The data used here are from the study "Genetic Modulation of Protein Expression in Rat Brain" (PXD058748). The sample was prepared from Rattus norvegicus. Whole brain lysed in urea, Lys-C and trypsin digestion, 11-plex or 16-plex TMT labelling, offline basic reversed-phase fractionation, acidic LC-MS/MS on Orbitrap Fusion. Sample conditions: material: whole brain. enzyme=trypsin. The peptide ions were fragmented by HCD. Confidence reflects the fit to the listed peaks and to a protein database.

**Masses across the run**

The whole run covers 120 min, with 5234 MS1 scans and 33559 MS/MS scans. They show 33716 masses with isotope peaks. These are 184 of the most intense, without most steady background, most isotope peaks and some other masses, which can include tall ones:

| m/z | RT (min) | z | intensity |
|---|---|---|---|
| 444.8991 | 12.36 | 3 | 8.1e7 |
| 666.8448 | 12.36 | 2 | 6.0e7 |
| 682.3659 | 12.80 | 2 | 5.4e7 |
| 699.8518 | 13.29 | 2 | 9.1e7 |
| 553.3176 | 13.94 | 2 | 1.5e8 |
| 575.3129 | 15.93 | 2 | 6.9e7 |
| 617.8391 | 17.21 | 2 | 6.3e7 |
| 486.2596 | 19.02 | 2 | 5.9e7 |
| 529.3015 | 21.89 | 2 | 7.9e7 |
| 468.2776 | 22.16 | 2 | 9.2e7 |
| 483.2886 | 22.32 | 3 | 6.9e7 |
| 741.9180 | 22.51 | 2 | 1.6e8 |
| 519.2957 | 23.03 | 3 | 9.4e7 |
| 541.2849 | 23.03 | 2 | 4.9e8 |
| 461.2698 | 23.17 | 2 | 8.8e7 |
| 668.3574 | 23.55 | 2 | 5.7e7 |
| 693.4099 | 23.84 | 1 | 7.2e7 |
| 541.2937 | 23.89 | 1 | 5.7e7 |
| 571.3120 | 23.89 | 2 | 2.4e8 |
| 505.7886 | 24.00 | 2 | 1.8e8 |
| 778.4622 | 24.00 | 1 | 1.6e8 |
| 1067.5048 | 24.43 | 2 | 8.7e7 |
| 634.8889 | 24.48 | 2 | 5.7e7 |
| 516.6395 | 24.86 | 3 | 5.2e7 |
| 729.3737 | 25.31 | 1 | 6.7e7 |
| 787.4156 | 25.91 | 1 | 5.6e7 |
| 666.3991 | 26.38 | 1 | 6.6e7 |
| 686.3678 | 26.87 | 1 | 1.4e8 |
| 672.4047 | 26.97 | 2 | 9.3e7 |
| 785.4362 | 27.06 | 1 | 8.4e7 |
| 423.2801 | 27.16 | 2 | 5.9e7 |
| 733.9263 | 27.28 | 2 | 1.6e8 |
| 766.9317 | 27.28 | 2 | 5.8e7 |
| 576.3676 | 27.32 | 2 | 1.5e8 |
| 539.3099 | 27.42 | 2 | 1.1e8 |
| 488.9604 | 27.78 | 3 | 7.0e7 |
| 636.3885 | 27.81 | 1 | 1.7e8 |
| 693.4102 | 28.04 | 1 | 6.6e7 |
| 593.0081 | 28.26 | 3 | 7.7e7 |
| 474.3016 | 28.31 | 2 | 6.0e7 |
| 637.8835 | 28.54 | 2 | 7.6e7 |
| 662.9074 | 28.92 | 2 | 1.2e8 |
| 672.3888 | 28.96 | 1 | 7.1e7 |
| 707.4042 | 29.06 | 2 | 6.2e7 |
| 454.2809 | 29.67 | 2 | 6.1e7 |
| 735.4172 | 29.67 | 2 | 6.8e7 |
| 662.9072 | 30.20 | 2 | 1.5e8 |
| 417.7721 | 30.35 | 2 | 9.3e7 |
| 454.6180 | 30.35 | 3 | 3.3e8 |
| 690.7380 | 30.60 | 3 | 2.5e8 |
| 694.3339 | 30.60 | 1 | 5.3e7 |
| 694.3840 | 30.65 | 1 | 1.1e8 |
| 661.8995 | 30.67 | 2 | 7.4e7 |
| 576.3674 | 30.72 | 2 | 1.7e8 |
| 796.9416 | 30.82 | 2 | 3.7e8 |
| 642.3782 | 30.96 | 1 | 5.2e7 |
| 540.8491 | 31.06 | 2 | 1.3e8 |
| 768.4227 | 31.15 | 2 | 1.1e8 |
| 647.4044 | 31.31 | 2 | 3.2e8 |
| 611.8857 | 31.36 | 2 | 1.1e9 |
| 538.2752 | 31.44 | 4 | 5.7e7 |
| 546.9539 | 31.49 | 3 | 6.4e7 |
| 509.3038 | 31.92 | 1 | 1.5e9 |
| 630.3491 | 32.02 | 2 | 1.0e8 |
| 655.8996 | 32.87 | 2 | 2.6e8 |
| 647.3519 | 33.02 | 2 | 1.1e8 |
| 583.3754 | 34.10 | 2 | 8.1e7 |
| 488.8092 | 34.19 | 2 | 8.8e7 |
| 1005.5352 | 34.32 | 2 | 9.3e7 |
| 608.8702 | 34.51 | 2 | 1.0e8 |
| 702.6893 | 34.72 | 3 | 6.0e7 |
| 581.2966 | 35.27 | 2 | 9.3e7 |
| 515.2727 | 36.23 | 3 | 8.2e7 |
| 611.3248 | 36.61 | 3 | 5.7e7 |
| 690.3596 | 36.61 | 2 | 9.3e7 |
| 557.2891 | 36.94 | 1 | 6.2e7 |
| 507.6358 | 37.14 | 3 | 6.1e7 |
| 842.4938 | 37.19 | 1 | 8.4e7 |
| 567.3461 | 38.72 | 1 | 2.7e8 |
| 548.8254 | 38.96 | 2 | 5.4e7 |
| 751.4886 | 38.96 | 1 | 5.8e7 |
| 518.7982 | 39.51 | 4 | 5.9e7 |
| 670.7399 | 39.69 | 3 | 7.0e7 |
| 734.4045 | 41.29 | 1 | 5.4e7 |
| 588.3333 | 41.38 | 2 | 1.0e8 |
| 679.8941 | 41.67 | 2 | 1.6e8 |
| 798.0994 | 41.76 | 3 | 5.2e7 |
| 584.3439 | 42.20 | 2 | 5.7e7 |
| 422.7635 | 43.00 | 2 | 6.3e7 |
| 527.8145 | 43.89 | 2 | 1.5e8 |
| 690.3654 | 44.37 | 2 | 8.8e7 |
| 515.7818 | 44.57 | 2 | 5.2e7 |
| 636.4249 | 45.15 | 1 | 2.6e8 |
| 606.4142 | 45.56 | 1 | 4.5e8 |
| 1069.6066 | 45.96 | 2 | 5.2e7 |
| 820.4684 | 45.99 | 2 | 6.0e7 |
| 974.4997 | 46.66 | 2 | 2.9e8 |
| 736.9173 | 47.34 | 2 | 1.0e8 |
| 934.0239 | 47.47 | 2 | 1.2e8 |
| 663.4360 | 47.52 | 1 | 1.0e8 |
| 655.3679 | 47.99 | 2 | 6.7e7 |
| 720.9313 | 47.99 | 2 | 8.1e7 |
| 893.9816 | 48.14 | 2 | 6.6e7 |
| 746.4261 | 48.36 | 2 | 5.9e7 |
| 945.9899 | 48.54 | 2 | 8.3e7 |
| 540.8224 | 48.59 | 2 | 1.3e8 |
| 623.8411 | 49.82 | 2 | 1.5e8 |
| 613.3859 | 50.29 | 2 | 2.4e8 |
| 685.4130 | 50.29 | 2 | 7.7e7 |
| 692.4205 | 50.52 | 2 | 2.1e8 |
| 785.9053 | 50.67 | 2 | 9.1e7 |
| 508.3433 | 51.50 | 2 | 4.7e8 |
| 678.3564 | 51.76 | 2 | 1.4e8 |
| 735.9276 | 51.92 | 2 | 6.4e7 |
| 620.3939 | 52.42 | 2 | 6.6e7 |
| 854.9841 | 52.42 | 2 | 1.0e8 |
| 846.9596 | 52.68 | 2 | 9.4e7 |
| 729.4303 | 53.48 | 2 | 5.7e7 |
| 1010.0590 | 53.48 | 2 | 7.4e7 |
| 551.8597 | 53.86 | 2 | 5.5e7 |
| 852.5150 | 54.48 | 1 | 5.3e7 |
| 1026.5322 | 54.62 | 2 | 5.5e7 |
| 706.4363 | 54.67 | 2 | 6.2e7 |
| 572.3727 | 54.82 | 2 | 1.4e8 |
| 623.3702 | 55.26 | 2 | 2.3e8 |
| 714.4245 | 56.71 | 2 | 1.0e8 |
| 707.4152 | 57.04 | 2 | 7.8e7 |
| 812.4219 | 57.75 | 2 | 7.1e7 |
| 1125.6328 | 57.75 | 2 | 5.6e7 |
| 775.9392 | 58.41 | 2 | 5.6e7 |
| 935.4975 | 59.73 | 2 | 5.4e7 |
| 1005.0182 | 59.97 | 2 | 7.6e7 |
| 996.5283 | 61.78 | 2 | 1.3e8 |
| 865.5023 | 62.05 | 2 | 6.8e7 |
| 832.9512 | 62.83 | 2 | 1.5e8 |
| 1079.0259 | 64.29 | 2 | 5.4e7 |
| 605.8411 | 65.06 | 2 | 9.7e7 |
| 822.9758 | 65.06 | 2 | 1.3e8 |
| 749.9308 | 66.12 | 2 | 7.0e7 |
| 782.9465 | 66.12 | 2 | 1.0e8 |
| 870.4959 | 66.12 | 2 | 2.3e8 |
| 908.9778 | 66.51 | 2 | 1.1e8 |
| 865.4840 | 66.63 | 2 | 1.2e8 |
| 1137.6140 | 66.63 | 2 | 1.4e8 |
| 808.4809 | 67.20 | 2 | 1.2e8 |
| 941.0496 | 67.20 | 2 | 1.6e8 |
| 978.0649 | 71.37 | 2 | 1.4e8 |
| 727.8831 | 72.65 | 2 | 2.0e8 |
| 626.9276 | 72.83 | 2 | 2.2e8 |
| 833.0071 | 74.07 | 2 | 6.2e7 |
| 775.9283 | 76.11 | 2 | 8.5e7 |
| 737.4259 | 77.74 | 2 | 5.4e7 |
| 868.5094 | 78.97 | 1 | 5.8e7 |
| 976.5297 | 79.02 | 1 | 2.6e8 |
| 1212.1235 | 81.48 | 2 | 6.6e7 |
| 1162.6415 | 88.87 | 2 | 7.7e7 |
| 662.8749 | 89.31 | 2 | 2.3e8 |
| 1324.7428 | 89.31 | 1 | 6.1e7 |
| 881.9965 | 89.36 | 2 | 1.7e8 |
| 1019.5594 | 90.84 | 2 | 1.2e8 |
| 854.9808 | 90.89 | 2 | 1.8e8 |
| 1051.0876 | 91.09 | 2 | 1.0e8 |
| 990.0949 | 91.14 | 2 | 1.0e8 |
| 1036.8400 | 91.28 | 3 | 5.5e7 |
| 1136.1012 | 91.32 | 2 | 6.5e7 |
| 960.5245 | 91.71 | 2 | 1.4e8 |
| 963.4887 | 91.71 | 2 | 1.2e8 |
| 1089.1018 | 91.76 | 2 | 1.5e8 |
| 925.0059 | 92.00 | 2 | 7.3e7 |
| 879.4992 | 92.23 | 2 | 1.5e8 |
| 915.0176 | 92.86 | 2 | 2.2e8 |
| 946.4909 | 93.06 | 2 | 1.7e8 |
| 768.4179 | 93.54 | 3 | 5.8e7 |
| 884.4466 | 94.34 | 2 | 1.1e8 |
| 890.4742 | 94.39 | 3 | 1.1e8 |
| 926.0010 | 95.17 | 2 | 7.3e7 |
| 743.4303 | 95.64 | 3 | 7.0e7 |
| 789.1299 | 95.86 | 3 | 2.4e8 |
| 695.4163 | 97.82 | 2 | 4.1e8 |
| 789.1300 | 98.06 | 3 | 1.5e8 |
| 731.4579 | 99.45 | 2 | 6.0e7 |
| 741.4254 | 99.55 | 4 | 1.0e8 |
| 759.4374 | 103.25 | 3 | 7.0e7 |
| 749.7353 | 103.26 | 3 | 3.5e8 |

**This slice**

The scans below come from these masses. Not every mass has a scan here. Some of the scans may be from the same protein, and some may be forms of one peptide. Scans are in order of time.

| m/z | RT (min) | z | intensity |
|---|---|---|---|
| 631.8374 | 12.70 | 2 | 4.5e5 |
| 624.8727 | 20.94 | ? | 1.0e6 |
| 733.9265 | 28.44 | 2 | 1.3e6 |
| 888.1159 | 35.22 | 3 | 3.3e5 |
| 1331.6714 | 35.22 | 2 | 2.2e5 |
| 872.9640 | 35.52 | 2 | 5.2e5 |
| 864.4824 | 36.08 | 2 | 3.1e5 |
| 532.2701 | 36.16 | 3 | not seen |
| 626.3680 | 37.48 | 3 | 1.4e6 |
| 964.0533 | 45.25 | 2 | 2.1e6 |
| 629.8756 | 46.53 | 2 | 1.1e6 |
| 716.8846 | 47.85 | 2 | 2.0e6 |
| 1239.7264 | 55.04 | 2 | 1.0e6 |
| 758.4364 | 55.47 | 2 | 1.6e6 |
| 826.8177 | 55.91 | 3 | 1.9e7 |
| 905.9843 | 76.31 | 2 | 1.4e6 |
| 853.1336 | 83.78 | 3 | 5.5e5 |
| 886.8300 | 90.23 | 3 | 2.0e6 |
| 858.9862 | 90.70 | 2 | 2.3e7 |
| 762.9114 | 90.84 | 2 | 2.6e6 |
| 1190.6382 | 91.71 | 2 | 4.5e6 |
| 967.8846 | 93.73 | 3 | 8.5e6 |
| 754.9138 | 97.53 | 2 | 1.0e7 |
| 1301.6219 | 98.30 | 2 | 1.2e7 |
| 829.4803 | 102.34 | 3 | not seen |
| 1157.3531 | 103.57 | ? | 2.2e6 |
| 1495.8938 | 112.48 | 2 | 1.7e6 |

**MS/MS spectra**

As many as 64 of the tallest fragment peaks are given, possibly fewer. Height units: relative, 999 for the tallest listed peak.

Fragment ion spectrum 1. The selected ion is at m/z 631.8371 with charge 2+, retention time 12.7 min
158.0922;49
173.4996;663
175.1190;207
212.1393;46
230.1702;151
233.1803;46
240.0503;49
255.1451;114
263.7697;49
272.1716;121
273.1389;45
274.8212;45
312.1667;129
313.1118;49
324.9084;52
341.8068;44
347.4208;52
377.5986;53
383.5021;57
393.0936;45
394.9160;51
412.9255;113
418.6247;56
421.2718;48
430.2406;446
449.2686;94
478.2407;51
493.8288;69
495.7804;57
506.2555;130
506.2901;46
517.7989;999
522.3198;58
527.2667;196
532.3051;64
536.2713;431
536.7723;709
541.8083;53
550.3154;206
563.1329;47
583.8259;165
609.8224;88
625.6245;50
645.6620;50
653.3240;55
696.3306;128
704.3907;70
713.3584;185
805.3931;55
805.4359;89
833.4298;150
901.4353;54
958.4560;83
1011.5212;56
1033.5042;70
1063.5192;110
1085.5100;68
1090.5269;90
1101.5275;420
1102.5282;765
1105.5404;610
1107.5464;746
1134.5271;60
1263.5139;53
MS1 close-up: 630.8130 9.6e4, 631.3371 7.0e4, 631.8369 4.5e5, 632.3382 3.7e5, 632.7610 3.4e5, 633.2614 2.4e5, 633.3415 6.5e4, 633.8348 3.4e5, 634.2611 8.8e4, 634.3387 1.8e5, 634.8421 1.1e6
Peak labels: 158.0922: y1-NH3; 175.1190: y1; 255.1451: y2-NH3; 272.1716: y2; 312.1667: y3-NH3; 421.2718: a2; 430.2406: y4; 449.2686: b2; 522.3198: a3; 532.3051: b3-H2O; 550.3154: b3; 696.3306: y7-NH3; 704.3907: b5; 713.3584: y7; 805.4359: a6; 833.4298: b6; 901.4353: y9
Sequence: (tmtpro)-GSTPGETGPR (prob. 0.99)

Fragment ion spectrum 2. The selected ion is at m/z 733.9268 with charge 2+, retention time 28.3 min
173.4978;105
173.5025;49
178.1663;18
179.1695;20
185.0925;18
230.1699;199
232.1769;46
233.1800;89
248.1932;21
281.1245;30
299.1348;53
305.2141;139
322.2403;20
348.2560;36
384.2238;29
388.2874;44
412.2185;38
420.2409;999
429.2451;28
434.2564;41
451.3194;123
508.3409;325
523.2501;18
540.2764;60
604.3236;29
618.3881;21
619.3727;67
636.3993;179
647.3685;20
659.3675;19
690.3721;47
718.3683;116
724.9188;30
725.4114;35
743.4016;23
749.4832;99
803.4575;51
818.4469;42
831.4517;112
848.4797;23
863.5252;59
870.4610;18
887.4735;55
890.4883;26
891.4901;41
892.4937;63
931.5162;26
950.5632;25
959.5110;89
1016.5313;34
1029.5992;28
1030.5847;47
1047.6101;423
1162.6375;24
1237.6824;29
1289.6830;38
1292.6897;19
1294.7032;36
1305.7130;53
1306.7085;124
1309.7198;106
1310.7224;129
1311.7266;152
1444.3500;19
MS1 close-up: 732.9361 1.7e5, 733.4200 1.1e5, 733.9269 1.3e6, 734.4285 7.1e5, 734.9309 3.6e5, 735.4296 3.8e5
Peak labels: 185.0925: internal PS; 281.1245: internal PSN-H2O; 299.1348: internal PSN; 305.2141: whole tag; 412.2185: internal PSNL; 420.2409: b1; 451.3194: y1; 508.3409: y2; 540.2764: internal PSNLQ; 604.3236: b3; 618.3881: y3-H2O; 619.3727: y3-NH3; 636.3993: y3; 690.3721: a4; 718.3683: b4; 724.9188: p-H2O(2+); 725.4114: p-NH3(2+); 749.4832: y4; 803.4575: a5; 831.4517: b5; 863.5252: y5; 931.5162: a6; 950.5632: y6; 959.5110: b6; 1016.5313: b7; 1029.5992: y7-H2O; 1030.5847: y7-NH3; 1047.6101: y7
Sequence: (tmtpro)-DPSNLQGK(tmtpro) (prob. 0.99)

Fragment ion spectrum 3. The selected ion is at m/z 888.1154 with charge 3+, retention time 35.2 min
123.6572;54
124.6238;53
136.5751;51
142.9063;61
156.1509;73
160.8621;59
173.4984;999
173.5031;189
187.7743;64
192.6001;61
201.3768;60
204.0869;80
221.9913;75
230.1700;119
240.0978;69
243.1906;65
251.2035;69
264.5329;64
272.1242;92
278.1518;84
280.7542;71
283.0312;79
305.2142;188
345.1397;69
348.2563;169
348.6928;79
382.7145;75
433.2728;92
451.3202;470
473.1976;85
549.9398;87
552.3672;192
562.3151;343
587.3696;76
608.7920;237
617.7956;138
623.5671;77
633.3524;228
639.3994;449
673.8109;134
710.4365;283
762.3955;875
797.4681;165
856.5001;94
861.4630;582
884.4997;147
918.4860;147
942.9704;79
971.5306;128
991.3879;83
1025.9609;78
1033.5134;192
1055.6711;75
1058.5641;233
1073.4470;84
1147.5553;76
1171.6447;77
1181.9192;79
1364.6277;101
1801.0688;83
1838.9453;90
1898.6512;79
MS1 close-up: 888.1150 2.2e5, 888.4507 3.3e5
Peak labels: 272.1242: internal AEA; 305.2142: whole tag; 345.1397: internal SEQ; 433.2728: b2; 451.3202: y1; 552.3672: y2; 562.3151: b3; 633.3524: b4; 639.3994: y3; 710.4365: y4; 762.3955: b5; 797.4681: y5; 861.4630: b6; 884.4997: y6; 918.4860: b7; 971.5306: y7; 1033.5134: b8; 1058.5641: y8; 1147.5553: b9; 1171.6447: y9
Sequence: (tmtpro)-GAEAEVGDNSEQLSSSSASTK(tmtpro) (prob. 0.99)

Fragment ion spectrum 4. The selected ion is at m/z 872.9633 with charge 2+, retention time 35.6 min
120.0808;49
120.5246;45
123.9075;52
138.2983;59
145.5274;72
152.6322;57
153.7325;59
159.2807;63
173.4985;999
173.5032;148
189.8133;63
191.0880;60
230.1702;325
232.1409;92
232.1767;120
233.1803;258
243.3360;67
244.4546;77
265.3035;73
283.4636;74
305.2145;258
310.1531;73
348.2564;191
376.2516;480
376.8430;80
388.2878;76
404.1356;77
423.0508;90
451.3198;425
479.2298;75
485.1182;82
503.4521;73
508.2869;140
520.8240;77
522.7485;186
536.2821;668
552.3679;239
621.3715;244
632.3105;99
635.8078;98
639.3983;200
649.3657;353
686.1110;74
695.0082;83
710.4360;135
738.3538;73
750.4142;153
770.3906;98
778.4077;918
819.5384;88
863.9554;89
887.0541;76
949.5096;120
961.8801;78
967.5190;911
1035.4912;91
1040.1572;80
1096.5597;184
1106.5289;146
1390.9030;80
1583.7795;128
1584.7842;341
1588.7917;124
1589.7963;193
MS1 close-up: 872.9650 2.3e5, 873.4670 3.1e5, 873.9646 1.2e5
Peak labels: 305.2145: whole tag; 348.2564: a1; 376.2516: b1; 451.3198: y1; 508.2869: a2; 536.2821: b2; 552.3679: y2; 621.3715: a3; 639.3983: y3; 649.3657: b3; 710.4360: y4; 750.4142: a4; 778.4077: b4; 863.9554: p-H2O(2+); 949.5096: y6-H2O; 967.5190: y6; 1035.4912: b6; 1096.5597: y7; 1106.5289: b7
Sequence: (tmtpro)-AC(cam)IEPC(cam)ASTK(tmtpro) (prob. 0.99)

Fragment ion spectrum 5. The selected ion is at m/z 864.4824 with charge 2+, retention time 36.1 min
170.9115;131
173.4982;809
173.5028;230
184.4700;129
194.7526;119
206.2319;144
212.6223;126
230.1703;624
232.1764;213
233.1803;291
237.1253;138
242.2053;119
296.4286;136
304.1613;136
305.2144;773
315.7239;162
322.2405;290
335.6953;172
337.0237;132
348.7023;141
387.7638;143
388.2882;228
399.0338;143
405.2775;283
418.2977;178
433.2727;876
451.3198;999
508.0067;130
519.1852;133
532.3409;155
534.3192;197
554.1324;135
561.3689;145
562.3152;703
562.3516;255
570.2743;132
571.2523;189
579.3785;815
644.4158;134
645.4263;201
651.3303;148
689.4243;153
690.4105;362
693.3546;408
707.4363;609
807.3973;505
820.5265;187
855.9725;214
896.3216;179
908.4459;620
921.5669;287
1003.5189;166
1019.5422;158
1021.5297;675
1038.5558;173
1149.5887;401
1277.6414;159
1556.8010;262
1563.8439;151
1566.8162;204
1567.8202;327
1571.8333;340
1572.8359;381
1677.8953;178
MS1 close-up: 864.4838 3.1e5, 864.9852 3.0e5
Peak labels: 305.2144: whole tag; 405.2775: a1; 433.2727: b1; 451.3198: y1; 534.3192: a2; 561.3689: y2-H2O; 562.3152: b2; 562.3516: y2-NH3; 579.3785: y2; 689.4243: y3-H2O; 690.4105: y3-NH3; 693.3546: b3; 707.4363: y3; 807.3973: b4; 820.5265: y4; 855.9725: p-NH3(2+); 908.4459: b5; 921.5669: y5; 1003.5189: b6-H2O; 1021.5297: b6; 1149.5887: b7; 1277.6414: b8
Sequence: (tmtpro)-QEMNTLQQK(tmtpro) (prob. 0.99)

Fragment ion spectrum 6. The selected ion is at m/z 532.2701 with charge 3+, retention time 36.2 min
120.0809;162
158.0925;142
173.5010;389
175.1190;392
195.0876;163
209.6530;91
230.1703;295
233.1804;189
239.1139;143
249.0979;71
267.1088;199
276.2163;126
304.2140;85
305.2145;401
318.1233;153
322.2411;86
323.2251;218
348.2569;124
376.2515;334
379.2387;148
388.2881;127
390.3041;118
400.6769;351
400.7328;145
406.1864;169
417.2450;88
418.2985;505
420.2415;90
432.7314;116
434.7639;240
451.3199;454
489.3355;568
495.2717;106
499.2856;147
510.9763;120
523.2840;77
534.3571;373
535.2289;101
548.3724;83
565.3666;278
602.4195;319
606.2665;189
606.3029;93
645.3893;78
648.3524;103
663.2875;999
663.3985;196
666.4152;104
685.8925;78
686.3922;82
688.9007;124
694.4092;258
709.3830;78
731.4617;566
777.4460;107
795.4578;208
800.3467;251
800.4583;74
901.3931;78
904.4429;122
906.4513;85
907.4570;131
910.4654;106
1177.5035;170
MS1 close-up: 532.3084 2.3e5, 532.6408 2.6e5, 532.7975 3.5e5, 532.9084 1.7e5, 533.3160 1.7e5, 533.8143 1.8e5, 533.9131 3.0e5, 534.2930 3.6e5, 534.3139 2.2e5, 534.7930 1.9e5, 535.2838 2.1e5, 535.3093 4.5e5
Peak labels: 120.0809: F immonium; 158.0925: y1-NH3; 175.1190: y1; 305.2145: whole tag; 318.1233: y2-NH3; 390.3041: a1; 400.6769: y7(2+); 406.1864: y3; 418.2985: b1; 495.2717: b6(2+); 535.2289: y4; 565.3666: b2; 606.2665: y5; 663.2875: y6; 666.4152: a3; 694.4092: b3; 777.4460: b4-H2O; 795.4578: b4; 800.3467: y7; 901.3931: y8; 1177.5035: y10
Sequence: (tmtpro)-IFETHGAEAC(cam)R (prob. 0.99)

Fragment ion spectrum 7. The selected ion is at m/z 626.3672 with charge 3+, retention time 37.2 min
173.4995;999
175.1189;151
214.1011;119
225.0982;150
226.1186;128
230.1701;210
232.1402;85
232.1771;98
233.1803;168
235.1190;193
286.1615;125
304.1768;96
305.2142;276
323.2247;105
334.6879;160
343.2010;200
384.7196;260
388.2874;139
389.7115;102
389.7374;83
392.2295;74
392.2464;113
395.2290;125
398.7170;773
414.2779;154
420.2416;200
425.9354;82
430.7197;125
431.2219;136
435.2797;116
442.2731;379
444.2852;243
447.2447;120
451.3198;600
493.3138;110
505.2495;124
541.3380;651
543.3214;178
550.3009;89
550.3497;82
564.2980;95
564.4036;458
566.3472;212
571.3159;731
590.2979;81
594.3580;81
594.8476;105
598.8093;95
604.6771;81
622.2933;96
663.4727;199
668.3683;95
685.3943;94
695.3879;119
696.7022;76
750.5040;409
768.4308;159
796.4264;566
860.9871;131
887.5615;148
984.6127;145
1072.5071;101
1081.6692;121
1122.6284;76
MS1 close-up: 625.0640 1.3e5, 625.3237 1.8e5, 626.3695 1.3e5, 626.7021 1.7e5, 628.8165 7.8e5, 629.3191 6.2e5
Peak labels: 225.0982: internal HS; 226.1186: internal PQ; 235.1190: internal PH; 286.1615: b2(2+); 305.2142: whole tag; 334.6879: b3(2+); 389.7115: b4-H2O(2+); 398.7170: b4(2+); 414.2779: a1; 435.2797: y5-H2O(2+); 442.2731: b1; 444.2852: y5(2+); 447.2447: b5(2+); 451.3198: y1; 541.3380: y7(2+); 543.3214: a2; 564.2980: b7(2+); 564.4036: y2; 571.3159: b2; 598.8093: b8-H2O(2+); 663.4727: y3; 668.3683: b3; 750.5040: y4; 768.4308: a4; 796.4264: b4; 887.5615: y5; 984.6127: y6; 1081.6692: y7
Sequence: (tmtpro)-HEPQPPHSVLK(tmtpro) (prob. 0.99)

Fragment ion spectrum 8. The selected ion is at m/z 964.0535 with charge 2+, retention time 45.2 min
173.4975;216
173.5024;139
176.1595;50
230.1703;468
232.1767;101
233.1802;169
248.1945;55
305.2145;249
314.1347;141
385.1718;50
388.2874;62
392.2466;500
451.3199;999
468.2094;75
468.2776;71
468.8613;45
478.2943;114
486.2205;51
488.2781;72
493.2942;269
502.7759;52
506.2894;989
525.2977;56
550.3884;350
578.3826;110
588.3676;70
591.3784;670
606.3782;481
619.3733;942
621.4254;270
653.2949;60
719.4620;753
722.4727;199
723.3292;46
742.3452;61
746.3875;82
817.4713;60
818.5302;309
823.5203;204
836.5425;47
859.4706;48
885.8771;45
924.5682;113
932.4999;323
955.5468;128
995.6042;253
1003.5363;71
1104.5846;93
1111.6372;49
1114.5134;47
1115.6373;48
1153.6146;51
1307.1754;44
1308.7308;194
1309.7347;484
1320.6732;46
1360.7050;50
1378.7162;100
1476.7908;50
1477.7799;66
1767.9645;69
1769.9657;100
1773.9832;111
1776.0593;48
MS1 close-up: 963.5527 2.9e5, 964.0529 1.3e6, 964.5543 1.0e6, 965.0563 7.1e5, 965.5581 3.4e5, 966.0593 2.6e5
Peak labels: 305.2145: whole tag; 314.1347: internal PTD; 385.1718: internal PTDA; 392.2466: b1; 451.3199: y1; 478.2943: a2; 486.2205: internal PTDAT; 488.2781: b2-H2O; 506.2894: b2; 550.3884: y2; 591.3784: a3; 619.3733: b3; 621.4254: y3; 722.4727: y4; 817.4713: b5; 823.5203: y5; 924.5682: y6; 932.4999: b6; 955.5468: p-NH3(2+); 995.6042: y7; 1003.5363: b7; 1104.5846: b8; 1308.7308: y10; 1476.7908: b12
Sequence: (tmtpro)-SNLPTDATTTAVK(tmtpro) (prob. 0.99)

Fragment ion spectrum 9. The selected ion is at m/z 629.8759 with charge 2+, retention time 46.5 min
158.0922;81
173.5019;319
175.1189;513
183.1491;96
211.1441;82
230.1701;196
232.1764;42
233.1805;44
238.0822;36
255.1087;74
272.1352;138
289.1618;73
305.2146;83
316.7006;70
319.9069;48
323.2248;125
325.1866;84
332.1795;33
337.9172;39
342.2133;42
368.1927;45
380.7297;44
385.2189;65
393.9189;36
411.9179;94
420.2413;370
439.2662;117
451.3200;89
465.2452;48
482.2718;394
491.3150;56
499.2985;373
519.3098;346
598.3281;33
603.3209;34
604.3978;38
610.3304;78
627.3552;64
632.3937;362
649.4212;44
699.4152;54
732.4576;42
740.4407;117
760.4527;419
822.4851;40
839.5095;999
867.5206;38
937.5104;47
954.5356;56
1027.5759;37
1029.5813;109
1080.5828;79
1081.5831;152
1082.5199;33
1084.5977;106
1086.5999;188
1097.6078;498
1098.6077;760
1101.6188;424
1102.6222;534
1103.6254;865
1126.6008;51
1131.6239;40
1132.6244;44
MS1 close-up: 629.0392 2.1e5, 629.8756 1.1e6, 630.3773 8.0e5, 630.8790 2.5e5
Peak labels: 158.0922: y1-NH3; 175.1189: y1; 183.1491: internal PL-CO; 211.1441: internal PL; 272.1352: y2-NH3; 289.1618: y2; 305.2146: whole tag; 325.1866: internal PLN; 385.2189: y3-NH3; 420.2413: b1; 482.2718: y4-NH3; 491.3150: a2; 499.2985: y4; 519.3098: b2; 604.3978: a3; 610.3304: y5-NH3; 627.3552: y5; 632.3937: b3; 732.4576: a4; 740.4407: y6; 760.4527: b4; 822.4851: y7-NH3; 839.5095: y7
Sequence: (tmtpro)-DVLQPLNR (prob. 0.99)

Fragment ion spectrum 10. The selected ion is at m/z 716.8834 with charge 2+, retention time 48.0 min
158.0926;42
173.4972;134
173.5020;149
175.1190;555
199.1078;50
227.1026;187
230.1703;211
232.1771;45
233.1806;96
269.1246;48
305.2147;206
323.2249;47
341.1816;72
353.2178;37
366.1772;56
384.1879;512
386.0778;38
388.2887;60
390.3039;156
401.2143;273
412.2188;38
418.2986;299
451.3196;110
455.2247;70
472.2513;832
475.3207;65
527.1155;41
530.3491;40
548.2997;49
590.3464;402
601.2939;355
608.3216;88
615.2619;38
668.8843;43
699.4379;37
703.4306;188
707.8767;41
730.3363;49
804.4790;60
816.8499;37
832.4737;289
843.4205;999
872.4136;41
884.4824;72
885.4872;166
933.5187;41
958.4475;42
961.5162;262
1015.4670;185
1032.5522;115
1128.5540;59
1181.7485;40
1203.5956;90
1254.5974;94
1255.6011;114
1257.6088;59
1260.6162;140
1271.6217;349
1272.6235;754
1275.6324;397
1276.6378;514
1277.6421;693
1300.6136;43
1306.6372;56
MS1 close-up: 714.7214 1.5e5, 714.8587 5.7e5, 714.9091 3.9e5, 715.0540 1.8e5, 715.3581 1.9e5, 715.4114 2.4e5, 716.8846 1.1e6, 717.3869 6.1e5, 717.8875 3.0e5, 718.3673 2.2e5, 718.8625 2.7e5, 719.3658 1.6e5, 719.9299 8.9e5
Peak labels: 158.0926: y1-NH3; 175.1190: y1; 199.1078: internal PE-CO; 227.1026: internal PE; 305.2147: whole tag; 384.1879: y3-NH3; 390.3039: a1; 401.2143: y3; 418.2986: b1; 455.2247: y4-NH3; 472.2513: y4; 475.3207: b2; 590.3464: b3; 601.2939: y5; 703.4306: b4; 707.8767: p-H2O(2+); 730.3363: y6; 804.4790: a5; 832.4737: b5; 843.4205: y7; 933.5187: a6; 958.4475: y8; 961.5162: b6; 1015.4670: y9; 1032.5522: b7
Sequence: (tmtpro)-LGDLEEAPER (prob. 0.99)

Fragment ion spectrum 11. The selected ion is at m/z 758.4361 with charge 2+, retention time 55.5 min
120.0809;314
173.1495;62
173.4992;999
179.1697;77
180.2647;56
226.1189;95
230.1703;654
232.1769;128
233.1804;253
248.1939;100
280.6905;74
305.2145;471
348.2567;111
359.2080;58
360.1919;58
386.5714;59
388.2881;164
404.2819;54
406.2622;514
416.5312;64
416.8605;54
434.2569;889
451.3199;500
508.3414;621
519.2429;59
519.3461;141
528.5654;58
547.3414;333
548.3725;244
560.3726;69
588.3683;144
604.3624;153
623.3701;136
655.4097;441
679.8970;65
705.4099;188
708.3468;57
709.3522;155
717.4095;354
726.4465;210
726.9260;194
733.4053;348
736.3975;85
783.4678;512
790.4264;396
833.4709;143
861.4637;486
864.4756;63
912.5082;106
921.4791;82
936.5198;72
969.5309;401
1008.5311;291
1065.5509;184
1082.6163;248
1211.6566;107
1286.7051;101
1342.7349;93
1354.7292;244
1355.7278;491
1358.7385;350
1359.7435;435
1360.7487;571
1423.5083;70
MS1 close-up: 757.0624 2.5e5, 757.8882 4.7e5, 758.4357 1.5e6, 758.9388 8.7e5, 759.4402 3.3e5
Peak labels: 120.0809: F immonium; 305.2145: whole tag; 406.2622: a1; 434.2569: b1; 451.3199: y1; 508.3414: y2; 519.3461: a2; 547.3414: b2; 604.3624: b3; 655.4097: y3; 705.4099: a4; 726.4465: y4; 733.4053: b4; 783.4678: y5; 790.4264: b5; 833.4709: a6; 861.4637: b6; 912.5082: y6; 969.5309: y7; 1008.5311: b7; 1065.5509: b8; 1082.6163: y8
Sequence: (tmtpro)-ELGEGAFGK(tmtpro) (prob. 0.99)

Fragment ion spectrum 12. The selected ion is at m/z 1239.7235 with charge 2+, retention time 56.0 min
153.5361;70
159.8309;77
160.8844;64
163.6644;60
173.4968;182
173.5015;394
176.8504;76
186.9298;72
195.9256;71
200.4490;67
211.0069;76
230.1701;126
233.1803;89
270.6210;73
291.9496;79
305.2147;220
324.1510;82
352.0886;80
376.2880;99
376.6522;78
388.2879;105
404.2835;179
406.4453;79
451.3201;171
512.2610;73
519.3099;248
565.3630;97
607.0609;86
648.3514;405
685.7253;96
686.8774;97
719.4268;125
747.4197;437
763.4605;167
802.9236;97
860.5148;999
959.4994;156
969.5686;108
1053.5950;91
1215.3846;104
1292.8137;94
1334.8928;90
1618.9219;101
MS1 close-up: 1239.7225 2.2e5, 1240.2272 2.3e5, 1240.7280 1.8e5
Peak labels: 305.2147: whole tag; 376.2880: a1; 404.2835: b1; 451.3201: y1; 519.3099: b2; 565.3630: y2; 648.3514: b3; 719.4268: a4; 747.4197: b4; 763.4605: y4; 860.5148: y5; 959.4994: b6; 1292.8137: y6; 1618.9219: b10
Sequence: (tmtpro)-VDEVPDGAVK(tmtpro)PPTNK(tmtpro) (prob. 0.99)

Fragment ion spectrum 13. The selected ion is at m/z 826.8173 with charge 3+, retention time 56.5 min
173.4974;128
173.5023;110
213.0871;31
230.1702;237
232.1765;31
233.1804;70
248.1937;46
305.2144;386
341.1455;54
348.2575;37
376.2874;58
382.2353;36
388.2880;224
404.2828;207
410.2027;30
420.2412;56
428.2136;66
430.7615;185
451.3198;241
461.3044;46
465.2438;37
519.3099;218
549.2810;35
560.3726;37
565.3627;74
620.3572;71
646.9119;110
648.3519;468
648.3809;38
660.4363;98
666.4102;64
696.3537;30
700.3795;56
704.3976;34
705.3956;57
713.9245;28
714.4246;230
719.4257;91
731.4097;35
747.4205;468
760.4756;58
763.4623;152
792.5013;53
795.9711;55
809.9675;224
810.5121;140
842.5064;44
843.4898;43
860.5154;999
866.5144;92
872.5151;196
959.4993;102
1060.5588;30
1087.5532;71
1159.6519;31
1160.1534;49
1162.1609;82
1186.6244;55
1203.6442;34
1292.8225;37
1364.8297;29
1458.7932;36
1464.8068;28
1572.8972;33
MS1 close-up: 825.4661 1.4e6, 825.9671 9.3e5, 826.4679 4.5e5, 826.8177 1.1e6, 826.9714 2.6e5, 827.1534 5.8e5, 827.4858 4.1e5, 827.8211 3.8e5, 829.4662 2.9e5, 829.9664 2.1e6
The same neutral mass as scan 12, in a different charge state. The peaks in common include scan 12's b3, b4, b6, y1, y2, y4, y5 and y6.
Peak labels: 213.0871: internal PD; 305.2144: whole tag; 341.1455: internal PDGA; 376.2874: a1; 382.2353: y4(2+); 404.2828: b1; 410.2027: internal PPTN; 430.7615: y5(2+); 451.3198: y1; 519.3099: b2; 565.3627: y2; 620.3572: a3; 646.9119: y6(2+); 648.3519: b3; 660.4363: internal GAVK(tmtpro); 666.4102: y3; 719.4257: a4; 747.4205: b4; 760.4756: y9(2+); 763.4623: y4; 809.9675: b10(2+); 842.5064: y5-H2O; 843.4898: y5-NH3; 860.5154: y5; 866.5144: y11(2+); 872.5151: internal PDGAVK(tmtpro); 959.4993: b6; 1087.5532: b8; 1186.6244: b9; 1292.8225: y6
Sequence: (tmtpro)-VDEVPDGAVK(tmtpro)PPTNK(tmtpro) (prob. 0.99)

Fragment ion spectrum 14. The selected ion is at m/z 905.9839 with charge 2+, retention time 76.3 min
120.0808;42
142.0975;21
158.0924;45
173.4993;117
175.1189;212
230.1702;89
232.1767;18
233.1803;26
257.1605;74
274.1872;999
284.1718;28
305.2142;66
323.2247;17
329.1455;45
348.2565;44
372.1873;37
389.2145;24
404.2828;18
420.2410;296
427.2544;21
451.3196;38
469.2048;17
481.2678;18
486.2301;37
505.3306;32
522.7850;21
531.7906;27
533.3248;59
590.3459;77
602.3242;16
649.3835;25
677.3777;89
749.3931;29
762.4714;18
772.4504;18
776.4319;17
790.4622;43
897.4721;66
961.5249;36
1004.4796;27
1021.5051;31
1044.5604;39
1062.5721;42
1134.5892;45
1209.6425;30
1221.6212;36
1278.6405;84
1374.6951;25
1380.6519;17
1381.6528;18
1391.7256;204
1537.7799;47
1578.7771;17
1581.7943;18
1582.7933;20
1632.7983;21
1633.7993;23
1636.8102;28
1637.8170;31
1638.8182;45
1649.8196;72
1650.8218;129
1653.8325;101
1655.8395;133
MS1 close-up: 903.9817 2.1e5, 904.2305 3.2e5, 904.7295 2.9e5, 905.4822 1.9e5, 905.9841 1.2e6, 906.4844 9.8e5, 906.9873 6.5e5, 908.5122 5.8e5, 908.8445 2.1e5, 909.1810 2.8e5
Peak labels: 120.0808: F immonium; 158.0924: y1-NH3; 175.1189: y1; 257.1605: y2-NH3; 274.1872: y2; 305.2142: whole tag; 329.1455: internal VND; 372.1873: y3-NH3; 389.2145: y3; 420.2410: b1; 486.2301: y4-NH3; 505.3306: a2; 533.3248: b2; 590.3459: b3; 602.3242: y5; 649.3835: a4; 677.3777: b4; 749.3931: y6; 762.4714: a5; 772.4504: b5-H2O; 790.4622: b5; 897.4721: p-NH3(2+); 961.5249: b7; 1004.4796: y9-NH3; 1021.5051: y9; 1044.5604: b8-H2O; 1062.5721: b8; 1134.5892: y10; 1209.6425: b9; 1221.6212: y11; 1278.6405: y12; 1374.6951: y13-NH3; 1391.7256: y13; 1537.7799: b12
Sequence: (tmtpro)-DLGSLNGTFVNDVR (prob. 0.99)

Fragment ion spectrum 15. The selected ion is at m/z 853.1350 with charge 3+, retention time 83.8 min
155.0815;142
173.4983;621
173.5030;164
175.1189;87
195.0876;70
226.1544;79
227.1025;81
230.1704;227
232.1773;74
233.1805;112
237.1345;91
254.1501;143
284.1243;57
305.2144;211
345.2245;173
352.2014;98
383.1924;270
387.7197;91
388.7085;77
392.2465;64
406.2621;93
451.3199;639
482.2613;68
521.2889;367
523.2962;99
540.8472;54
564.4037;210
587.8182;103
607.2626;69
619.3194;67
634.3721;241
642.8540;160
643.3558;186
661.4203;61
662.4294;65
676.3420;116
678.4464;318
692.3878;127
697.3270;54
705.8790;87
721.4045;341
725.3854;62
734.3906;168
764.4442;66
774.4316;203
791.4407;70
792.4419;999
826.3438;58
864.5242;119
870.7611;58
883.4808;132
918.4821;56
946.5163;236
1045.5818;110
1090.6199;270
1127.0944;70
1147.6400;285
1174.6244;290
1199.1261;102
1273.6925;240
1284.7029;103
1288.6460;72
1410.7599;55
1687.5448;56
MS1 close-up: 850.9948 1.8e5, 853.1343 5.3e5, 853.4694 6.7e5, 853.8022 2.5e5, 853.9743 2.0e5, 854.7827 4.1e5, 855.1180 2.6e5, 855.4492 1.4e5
Peak labels: 155.0815: internal PG; 195.0876: internal HG; 227.1025: internal PE; 237.1345: internal VH; 254.1501: internal PGV; 284.1243: internal GPE; 305.2144: whole tag; 383.1924: internal PGVE; 406.2621: b1; 451.3199: y1; 482.2613: internal PGVEV; 521.2889: b2; 564.4037: y2; 619.3194: internal PGVEVH; 634.3721: b3; 642.8540: y8(2+); 643.3558: y8(2+) M+1; 661.4203: y3-NH3; 678.4464: y3; 692.3878: y9(2+); 705.8790: b11(2+); 721.4045: b4; 725.3854: b12-H2O(2+); 734.3906: b12(2+); 764.4442: a5; 774.4316: b5-H2O; 792.4419: b5; 864.5242: y4; 883.4808: y13(2+); 946.5163: b7; 1045.5818: b8; 1090.6199: y6; 1147.6400: y7; 1174.6244: b9; 1273.6925: b10; 1284.7029: y8; 1410.7599: b11
Sequence: (tmtpro)-TDISAPGVEVHGPEWNLK(tmtpro) (prob. 0.99)

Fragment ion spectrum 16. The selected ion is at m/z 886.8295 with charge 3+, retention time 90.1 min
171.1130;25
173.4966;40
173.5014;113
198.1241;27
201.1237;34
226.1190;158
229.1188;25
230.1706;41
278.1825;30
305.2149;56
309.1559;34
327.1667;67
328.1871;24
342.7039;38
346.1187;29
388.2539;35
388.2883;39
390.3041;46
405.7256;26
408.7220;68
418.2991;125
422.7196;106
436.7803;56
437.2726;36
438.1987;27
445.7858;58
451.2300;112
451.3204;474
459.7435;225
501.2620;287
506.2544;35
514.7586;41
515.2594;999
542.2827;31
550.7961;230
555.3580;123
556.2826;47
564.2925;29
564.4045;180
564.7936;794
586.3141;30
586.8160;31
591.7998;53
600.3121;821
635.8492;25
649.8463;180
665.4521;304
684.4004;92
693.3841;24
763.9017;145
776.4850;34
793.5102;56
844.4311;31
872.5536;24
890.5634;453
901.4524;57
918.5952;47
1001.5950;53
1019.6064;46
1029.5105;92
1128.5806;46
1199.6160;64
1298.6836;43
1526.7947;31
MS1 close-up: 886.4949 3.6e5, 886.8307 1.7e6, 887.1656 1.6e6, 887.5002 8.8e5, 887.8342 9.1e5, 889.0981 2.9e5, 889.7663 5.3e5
Peak labels: 171.1130: internal VA; 198.1241: internal PQ-CO; 201.1237: internal LD-CO; 226.1190: internal PQ; 229.1188: internal LD; 278.1825: b2(2+); 305.2149: whole tag; 309.1559: internal PQT-H2O; 327.1667: internal PQT; 328.1871: internal VLD; 342.7039: b3(2+); 346.1187: internal C(cam)GQ; 388.2539: y4-H2O(2+); 390.3041: a1; 418.2991: b1; 422.7196: b4(2+); 436.7803: y5-H2O(2+); 437.2726: y5-NH3(2+); 445.7858: y5(2+); 451.2300: b5(2+); 451.3204: y1; 506.2544: b6-H2O(2+); 515.2594: b6(2+); 555.3580: b2; 556.2826: b7-NH3(2+); 564.4045: y2; 564.7936: b7(2+); 591.7998: b8-NH3(2+); 600.3121: b8(2+); 649.8463: b9(2+); 665.4521: y3; 684.4004: b3; 763.9017: b11(2+); 776.4850: y4-NH3; 793.5102: y4; 844.4311: b4; 872.5536: y5-H2O; 890.5634: y5; 901.4524: b5; 1001.5950: y6-H2O; 1019.6064: y6; 1029.5105: b6; 1128.5806: b7; 1199.6160: b8; 1298.6836: b9; 1526.7947: b11
Sequence: (tmtpro)-IHEC(cam)GQVAVLDIEPQTLK(tmtpro) (prob. 0.99)

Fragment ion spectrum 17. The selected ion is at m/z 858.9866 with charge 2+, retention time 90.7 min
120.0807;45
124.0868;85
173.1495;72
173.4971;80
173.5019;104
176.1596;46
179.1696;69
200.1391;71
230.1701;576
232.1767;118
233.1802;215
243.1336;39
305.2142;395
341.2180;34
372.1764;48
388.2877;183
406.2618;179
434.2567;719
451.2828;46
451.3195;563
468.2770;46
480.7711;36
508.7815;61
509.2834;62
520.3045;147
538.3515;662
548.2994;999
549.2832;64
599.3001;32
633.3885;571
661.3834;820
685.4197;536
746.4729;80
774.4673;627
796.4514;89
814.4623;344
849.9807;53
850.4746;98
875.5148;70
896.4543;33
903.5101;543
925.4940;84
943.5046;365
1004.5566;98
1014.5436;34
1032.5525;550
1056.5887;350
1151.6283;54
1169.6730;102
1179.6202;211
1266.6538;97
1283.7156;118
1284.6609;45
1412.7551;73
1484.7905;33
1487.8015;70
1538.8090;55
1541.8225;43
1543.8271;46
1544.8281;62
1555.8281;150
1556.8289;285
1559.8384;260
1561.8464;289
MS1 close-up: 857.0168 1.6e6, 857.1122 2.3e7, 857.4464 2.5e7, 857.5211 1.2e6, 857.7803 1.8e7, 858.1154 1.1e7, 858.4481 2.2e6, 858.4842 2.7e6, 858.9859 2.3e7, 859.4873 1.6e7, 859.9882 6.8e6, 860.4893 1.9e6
Peak labels: 120.0807: F immonium; 243.1336: internal LE; 305.2142: whole tag; 341.2180: internal NIL; 372.1764: internal LEE; 406.2618: a1; 434.2567: b1; 451.3195: y1; 520.3045: a2; 538.3515: y2; 548.2994: b2; 633.3885: a3; 661.3834: b3; 685.4197: y3; 746.4729: a4; 774.4673: b4; 796.4514: y4-H2O; 814.4623: y4; 849.9807: p-H2O(2+); 850.4746: p-NH3(2+); 875.5148: a5; 903.5101: b5; 925.4940: y5-H2O; 943.5046: y5; 1004.5566: a6; 1014.5436: b6-H2O; 1032.5525: b6; 1056.5887: y6; 1151.6283: a7; 1169.6730: y7; 1179.6202: b7; 1266.6538: b8; 1283.7156: y8
Sequence: (tmtpro)-ENILEEFSK(tmtpro) (prob. 0.99)

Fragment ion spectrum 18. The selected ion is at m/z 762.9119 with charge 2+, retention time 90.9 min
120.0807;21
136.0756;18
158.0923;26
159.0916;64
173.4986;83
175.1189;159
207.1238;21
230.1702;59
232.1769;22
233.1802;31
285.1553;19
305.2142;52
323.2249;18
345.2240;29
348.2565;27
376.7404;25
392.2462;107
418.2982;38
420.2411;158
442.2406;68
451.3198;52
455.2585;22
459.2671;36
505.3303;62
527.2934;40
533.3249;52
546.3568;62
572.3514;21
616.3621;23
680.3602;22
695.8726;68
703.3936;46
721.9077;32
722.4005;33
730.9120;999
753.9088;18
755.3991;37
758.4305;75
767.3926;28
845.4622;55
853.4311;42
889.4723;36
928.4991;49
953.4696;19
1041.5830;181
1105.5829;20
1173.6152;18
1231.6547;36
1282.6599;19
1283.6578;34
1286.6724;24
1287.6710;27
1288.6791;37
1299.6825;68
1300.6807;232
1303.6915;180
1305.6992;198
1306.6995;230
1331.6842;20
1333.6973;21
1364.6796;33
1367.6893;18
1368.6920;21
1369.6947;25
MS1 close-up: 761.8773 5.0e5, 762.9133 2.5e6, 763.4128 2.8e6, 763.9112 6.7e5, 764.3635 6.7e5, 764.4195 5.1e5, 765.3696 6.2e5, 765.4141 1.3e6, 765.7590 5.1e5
Peak labels: 158.0923: y1-NH3; 159.0916: W immonium; 175.1189: y1; 285.1553: internal ING; 305.2142: whole tag; 345.2240: y3; 392.2462: a1; 420.2411: b1; 442.2406: y4-NH3; 459.2671: y4; 505.3303: a2; 533.3249: b2; 572.3514: y5; 616.3621: b3-CH4SO; 680.3602: b3; 703.3936: b4-CH4SO; 730.9120: p-CH4SO(2+); 753.9088: p-H2O(2+); 758.4305: y6; 767.3926: b4; 845.4622: y7; 889.4723: b5-CH4SO; 928.4991: y8-CH4SO; 953.4696: b5; 1041.5830: y9-CH4SO; 1105.5829: y9; 1173.6152: b8-CH4SO
Sequence: (tmtpro)-DLM(ox)SWINGIR (prob. 0.99)

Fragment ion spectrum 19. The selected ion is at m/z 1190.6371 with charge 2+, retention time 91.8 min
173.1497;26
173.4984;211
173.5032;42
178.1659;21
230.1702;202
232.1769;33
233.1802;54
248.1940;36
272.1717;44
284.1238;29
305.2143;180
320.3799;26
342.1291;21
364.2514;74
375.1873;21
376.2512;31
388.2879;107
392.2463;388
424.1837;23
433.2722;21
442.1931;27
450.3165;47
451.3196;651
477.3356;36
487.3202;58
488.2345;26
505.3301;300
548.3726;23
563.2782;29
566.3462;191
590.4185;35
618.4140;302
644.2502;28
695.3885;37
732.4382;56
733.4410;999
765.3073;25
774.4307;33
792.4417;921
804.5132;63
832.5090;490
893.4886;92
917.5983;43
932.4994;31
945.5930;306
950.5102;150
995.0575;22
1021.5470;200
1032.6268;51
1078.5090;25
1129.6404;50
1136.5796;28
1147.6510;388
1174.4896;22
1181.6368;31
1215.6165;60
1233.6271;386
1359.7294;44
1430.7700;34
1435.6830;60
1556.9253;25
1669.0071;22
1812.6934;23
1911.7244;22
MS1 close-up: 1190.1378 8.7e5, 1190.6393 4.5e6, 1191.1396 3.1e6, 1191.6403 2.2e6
Peak labels: 284.1238: internal PDA; 305.2143: whole tag; 342.1291: internal PED; 364.2514: a1; 392.2463: b1; 442.1931: internal PDAGT; 451.3196: y1; 477.3356: a2; 487.3202: b2-H2O; 505.3301: b2; 566.3462: y2; 590.4185: a3; 618.4140: b3; 695.3885: y3; 733.4410: b4; 774.4307: y4-H2O; 792.4417: y4; 804.5132: a5; 832.5090: b5; 893.4886: y5; 917.5983: a6; 932.4994: y6-H2O; 945.5930: b6; 950.5102: y6; 1021.5470: y7; 1032.6268: b7; 1129.6404: b8-H2O; 1136.5796: y8; 1147.6510: b8; 1181.6368: p-H2O(2+); 1215.6165: y9-H2O; 1233.6271: y9; 1359.7294: b10; 1430.7700: b11; 1435.6830: y11
Sequence: (tmtpro)-SLLDVISDPDAGTPEDK(tmtpro) (prob. 0.99)

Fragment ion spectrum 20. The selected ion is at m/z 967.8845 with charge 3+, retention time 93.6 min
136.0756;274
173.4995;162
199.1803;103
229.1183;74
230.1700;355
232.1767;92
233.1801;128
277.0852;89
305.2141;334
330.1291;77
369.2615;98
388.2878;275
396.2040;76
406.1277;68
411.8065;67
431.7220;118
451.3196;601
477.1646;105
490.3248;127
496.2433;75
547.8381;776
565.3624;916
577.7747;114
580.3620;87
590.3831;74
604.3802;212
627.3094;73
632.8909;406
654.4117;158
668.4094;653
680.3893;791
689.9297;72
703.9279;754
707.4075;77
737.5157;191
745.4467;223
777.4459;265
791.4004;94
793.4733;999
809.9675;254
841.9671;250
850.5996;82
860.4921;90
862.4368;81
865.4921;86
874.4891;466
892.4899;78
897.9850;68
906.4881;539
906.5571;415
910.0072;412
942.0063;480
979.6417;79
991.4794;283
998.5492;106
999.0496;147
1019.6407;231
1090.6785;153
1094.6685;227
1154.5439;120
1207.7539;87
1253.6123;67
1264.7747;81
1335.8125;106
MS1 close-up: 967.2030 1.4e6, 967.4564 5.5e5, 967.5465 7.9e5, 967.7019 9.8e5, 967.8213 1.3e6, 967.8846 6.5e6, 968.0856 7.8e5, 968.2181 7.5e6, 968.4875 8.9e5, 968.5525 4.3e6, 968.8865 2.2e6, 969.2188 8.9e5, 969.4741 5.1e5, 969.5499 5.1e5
Peak labels: 229.1183: internal DL; 277.0852: internal M(ox)E; 305.2141: whole tag; 330.1291: internal EEA; 369.2615: b1(2+); 406.1277: internal M(ox)EE; 451.3196: y1; 477.1646: internal AM(ox)EE; 490.3248: b3(2+); 547.8381: b4(2+); 565.3624: y2; 604.3802: b5(2+); 632.8909: b6(2+); 668.4094: b7(2+); 680.3893: y3; 703.9279: b8(2+); 737.5157: b1; 777.4459: b9(2+); 793.4733: y4; 841.9671: b10(2+); 850.5996: b2; 906.4881: b11(2+); 906.5571: y5; 942.0063: b12(2+); 979.6417: b3; 998.5492: b13(2+); 999.0496: b13(2+) M+1; 1019.6407: y6; 1090.6785: y7; 1094.6685: b4; 1207.7539: b5; 1264.7747: b6; 1335.8125: b7
Sequence: (tmtpro)-K(tmtpro)IEDLGAAM(ox)EEALILDNK(tmtpro) (prob. 0.99)

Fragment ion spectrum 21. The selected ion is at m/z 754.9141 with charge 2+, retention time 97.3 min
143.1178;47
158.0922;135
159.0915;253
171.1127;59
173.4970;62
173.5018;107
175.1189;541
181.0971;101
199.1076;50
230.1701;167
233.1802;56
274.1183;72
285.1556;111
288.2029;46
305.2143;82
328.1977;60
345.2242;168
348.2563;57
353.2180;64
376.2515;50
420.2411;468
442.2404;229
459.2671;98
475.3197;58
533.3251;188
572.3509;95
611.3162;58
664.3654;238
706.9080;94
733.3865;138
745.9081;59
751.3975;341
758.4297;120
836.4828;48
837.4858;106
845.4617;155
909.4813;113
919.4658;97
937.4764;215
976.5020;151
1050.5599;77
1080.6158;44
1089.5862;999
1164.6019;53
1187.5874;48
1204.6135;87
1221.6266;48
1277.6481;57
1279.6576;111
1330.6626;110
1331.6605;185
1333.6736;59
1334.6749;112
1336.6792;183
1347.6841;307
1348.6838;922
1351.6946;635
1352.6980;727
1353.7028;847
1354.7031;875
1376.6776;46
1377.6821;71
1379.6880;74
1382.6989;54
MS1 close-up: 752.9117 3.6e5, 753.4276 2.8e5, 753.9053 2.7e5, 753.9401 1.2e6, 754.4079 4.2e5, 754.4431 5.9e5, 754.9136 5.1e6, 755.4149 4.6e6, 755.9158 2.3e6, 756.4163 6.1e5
Relative to scan 18, the neutral mass is about 16.00 Da lighter. Recurring here: scan 18's b1, b2, y1, y3, y4, y5, y6 and y7. Shifted by that mass: that scan's b3 to 664.3654, b4 to 751.3975, b5 to 937.4764, y9 to 1089.5862.
Peak labels: 143.1178: internal GI-CO; 158.0922: y1-NH3; 159.0915: W immonium; 171.1127: internal GI; 175.1189: y1; 274.1183: internal SW; 285.1556: internal ING; 288.2029: y2; 305.2143: whole tag; 328.1977: y3-NH3; 345.2242: y3; 420.2411: b1; 442.2404: y4-NH3; 459.2671: y4; 533.3251: b2; 572.3509: y5; 664.3654: b3; 733.3865: b4-H2O; 745.9081: p-H2O(2+); 751.3975: b4; 758.4297: y6; 845.4617: y7; 909.4813: a5; 919.4658: b5-H2O; 937.4764: b5; 976.5020: y8; 1050.5599: b6; 1089.5862: y9; 1164.6019: b7; 1221.6266: b8
Sequence: (tmtpro)-DLMSWINGIR (prob. 0.99)

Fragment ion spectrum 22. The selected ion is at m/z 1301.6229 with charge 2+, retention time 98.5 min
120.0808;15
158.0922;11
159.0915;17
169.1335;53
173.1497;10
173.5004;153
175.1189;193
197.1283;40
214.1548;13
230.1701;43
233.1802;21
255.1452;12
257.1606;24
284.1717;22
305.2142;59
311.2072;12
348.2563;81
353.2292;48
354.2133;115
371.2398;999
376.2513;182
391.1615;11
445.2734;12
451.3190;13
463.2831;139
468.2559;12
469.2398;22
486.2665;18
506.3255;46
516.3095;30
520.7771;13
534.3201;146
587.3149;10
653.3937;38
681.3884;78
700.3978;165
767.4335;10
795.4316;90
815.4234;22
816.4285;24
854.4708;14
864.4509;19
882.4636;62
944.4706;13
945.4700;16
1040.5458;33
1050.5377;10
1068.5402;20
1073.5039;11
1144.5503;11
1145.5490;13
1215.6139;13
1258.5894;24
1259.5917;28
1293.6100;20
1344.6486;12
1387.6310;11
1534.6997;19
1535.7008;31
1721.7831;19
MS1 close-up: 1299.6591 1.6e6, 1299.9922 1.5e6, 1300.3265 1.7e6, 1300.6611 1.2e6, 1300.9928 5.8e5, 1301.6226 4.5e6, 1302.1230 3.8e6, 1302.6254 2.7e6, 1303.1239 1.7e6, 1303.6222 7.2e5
Peak labels: 120.0808: F immonium; 158.0922: y1-NH3; 159.0915: W immonium; 169.1335: internal PV-CO; 175.1189: y1; 197.1283: internal PV; 257.1606: y2-NH3; 305.2142: whole tag; 348.2563: a1; 353.2292: y3-H2O; 354.2133: y3-NH3; 371.2398: y3; 376.2513: b1; 391.1615: internal FEN; 445.2734: b2-H2O; 463.2831: b2; 468.2559: y4-H2O; 469.2398: y4-NH3; 486.2665: y4; 506.3255: a3; 516.3095: b3-H2O; 534.3201: b3; 587.3149: y5; 653.3937: a4; 681.3884: b4; 700.3978: y6; 767.4335: a5; 795.4316: b5; 815.4234: y7; 854.4708: a6; 864.4509: b6-H2O; 882.4636: b6; 944.4706: y8; 1040.5458: a7; 1050.5377: b7-H2O; 1068.5402: b7; 1073.5039: y9; 1144.5503: y10; 1145.5490: y10 M+1; 1215.6139: b8; 1258.5894: y11; 1259.5917: y11 M+1; 1344.6486: b9; 1387.6310: y12; 1534.6997: y13; 1535.7008: y13 M+1
Sequence: (tmtpro)-ASAFNSWFENAEEDLTDPVR (prob. 0.99)

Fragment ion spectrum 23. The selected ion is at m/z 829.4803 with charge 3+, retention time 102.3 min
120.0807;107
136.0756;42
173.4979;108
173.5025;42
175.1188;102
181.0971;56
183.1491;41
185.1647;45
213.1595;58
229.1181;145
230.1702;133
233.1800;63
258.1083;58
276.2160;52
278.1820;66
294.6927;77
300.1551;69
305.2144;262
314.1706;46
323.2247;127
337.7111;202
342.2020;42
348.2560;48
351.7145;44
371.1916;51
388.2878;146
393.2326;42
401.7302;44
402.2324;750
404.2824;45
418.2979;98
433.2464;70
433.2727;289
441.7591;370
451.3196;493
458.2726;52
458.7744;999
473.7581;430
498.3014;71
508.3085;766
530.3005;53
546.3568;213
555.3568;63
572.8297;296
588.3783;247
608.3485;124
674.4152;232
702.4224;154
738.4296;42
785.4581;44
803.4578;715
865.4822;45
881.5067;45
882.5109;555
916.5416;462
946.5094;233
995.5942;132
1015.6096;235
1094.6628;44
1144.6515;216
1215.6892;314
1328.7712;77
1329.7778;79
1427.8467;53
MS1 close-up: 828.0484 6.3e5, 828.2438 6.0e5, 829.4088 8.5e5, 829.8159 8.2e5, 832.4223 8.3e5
Peak labels: 185.1647: internal LV-CO; 213.1595: internal LV; 229.1181: internal VE; 258.1083: internal QE; 294.6927: y2(2+); 300.1551: internal VEA; 305.2144: whole tag; 314.1706: internal EAI; 342.2020: internal ELV; 351.7145: y3(2+); 371.1916: internal IQE; 433.2727: b1; 441.7591: y5-CH4SO(2+); 451.3196: y1; 473.7581: y5(2+); 498.3014: y6-CH4SO(2+); 530.3005: y6(2+); 546.3568: b2; 588.3783: y2; 674.4152: b3; 702.4224: y3; 785.4581: y4-CH4SO; 803.4578: b4; 882.5109: y5-CH4SO; 916.5416: b5; 946.5094: y5; 995.5942: y6-CH4SO; 1015.6096: b6; 1094.6628: y7-CH4SO; 1144.6515: b7; 1215.6892: b8; 1328.7712: b9; 1329.7778: b9 M+1; 1427.8467: b10
Sequence: (tmtpro)-QIQELVEAIVLPM(ox)NHK(tmtpro) (prob. 0.99)

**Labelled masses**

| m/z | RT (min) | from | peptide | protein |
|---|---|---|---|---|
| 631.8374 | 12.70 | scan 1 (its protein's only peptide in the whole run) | (tmtpro)-GSTPGETGPR | Lmtk3 (rests on one peptide) |
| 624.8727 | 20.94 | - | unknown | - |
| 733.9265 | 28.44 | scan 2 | (tmtpro)-DPSNLQGK(tmtpro) | Sptan1 |
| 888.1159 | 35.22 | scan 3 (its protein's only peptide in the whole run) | (tmtpro)-GAEAEVGDNSEQLSSSSASTK(tmtpro) | Iqsec3 (rests on one peptide) |
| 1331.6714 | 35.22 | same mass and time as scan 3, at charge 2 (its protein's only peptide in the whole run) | (tmtpro)-GAEAEVGDNSEQLSSSSASTK(tmtpro) | Iqsec3 (rests on one peptide) |
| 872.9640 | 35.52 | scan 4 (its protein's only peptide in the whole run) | (tmtpro)-AC(cam)IEPC(cam)ASTK(tmtpro) | Pcdh17 (rests on one peptide) |
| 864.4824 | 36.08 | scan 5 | (tmtpro)-QEMNTLQQK(tmtpro) | Smc1a |
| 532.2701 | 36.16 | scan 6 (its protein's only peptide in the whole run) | (tmtpro)-IFETHGAEAC(cam)R | Epb41l1 (or a close relative) (rests on one peptide) |
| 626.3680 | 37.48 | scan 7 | (tmtpro)-HEPQPPHSVLK(tmtpro) | Nckipsd |
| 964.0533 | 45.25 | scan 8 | (tmtpro)-SNLPTDATTTAVK(tmtpro) | Prex1 |
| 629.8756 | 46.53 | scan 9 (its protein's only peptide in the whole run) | (tmtpro)-DVLQPLNR | Sh3bp1 (rests on one peptide) |
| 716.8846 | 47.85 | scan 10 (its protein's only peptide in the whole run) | (tmtpro)-LGDLEEAPER | Slc20a1 (rests on one peptide) |
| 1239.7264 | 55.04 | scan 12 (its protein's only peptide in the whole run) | (tmtpro)-VDEVPDGAVK(tmtpro)PPTNK(tmtpro) | Psip1 (rests on one peptide) |
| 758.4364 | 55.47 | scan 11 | (tmtpro)-ELGEGAFGK(tmtpro) | Ntrk3 (or a close relative) |
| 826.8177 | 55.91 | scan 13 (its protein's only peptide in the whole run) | (tmtpro)-VDEVPDGAVK(tmtpro)PPTNK(tmtpro) | Psip1 (rests on one peptide) |
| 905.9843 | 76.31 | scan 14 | (tmtpro)-DLGSLNGTFVNDVR | Cep170b |
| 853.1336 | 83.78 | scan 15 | (tmtpro)-TDISAPGVEVHGPEWNLK(tmtpro) | Ahnak |
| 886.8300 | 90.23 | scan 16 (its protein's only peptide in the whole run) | (tmtpro)-IHEC(cam)GQVAVLDIEPQTLK(tmtpro) | Mpp1 (rests on one peptide) |
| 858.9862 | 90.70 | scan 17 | (tmtpro)-ENILEEFSK(tmtpro) | a variant or close relative of Heterogeneous nuclear ribonucleoprotein Q (A6I1Y4) |
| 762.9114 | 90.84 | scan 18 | (tmtpro)-DLM(ox)SWINGIR | Sptan1 |
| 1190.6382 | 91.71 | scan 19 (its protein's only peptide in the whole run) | (tmtpro)-SLLDVISDPDAGTPEDK(tmtpro) | Scfd1 (rests on one peptide) |
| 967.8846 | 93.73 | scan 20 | (tmtpro)-K(tmtpro)IEDLGAAM(ox)EEALILDNK(tmtpro) | Sptan1 |
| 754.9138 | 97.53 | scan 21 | (tmtpro)-DLMSWINGIR | Sptan1 |
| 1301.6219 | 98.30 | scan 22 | (tmtpro)-ASAFNSWFENAEEDLTDPVR | Sptan1 |
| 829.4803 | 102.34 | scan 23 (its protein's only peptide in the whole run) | (tmtpro)-QIQELVEAIVLPM(ox)NHK(tmtpro) | Psmc3 (rests on one peptide) |
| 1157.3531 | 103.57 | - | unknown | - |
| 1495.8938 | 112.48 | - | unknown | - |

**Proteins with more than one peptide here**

- Scans 2, 18, 20, 21 and 22: 4 peptides of Spectrin alpha chain, non-erythrocytic 1 (Sptan1, P16086). These scans cover residues 603-610, 1350-1359, 2100-2119 and 2264-2281 of its 2472 residues.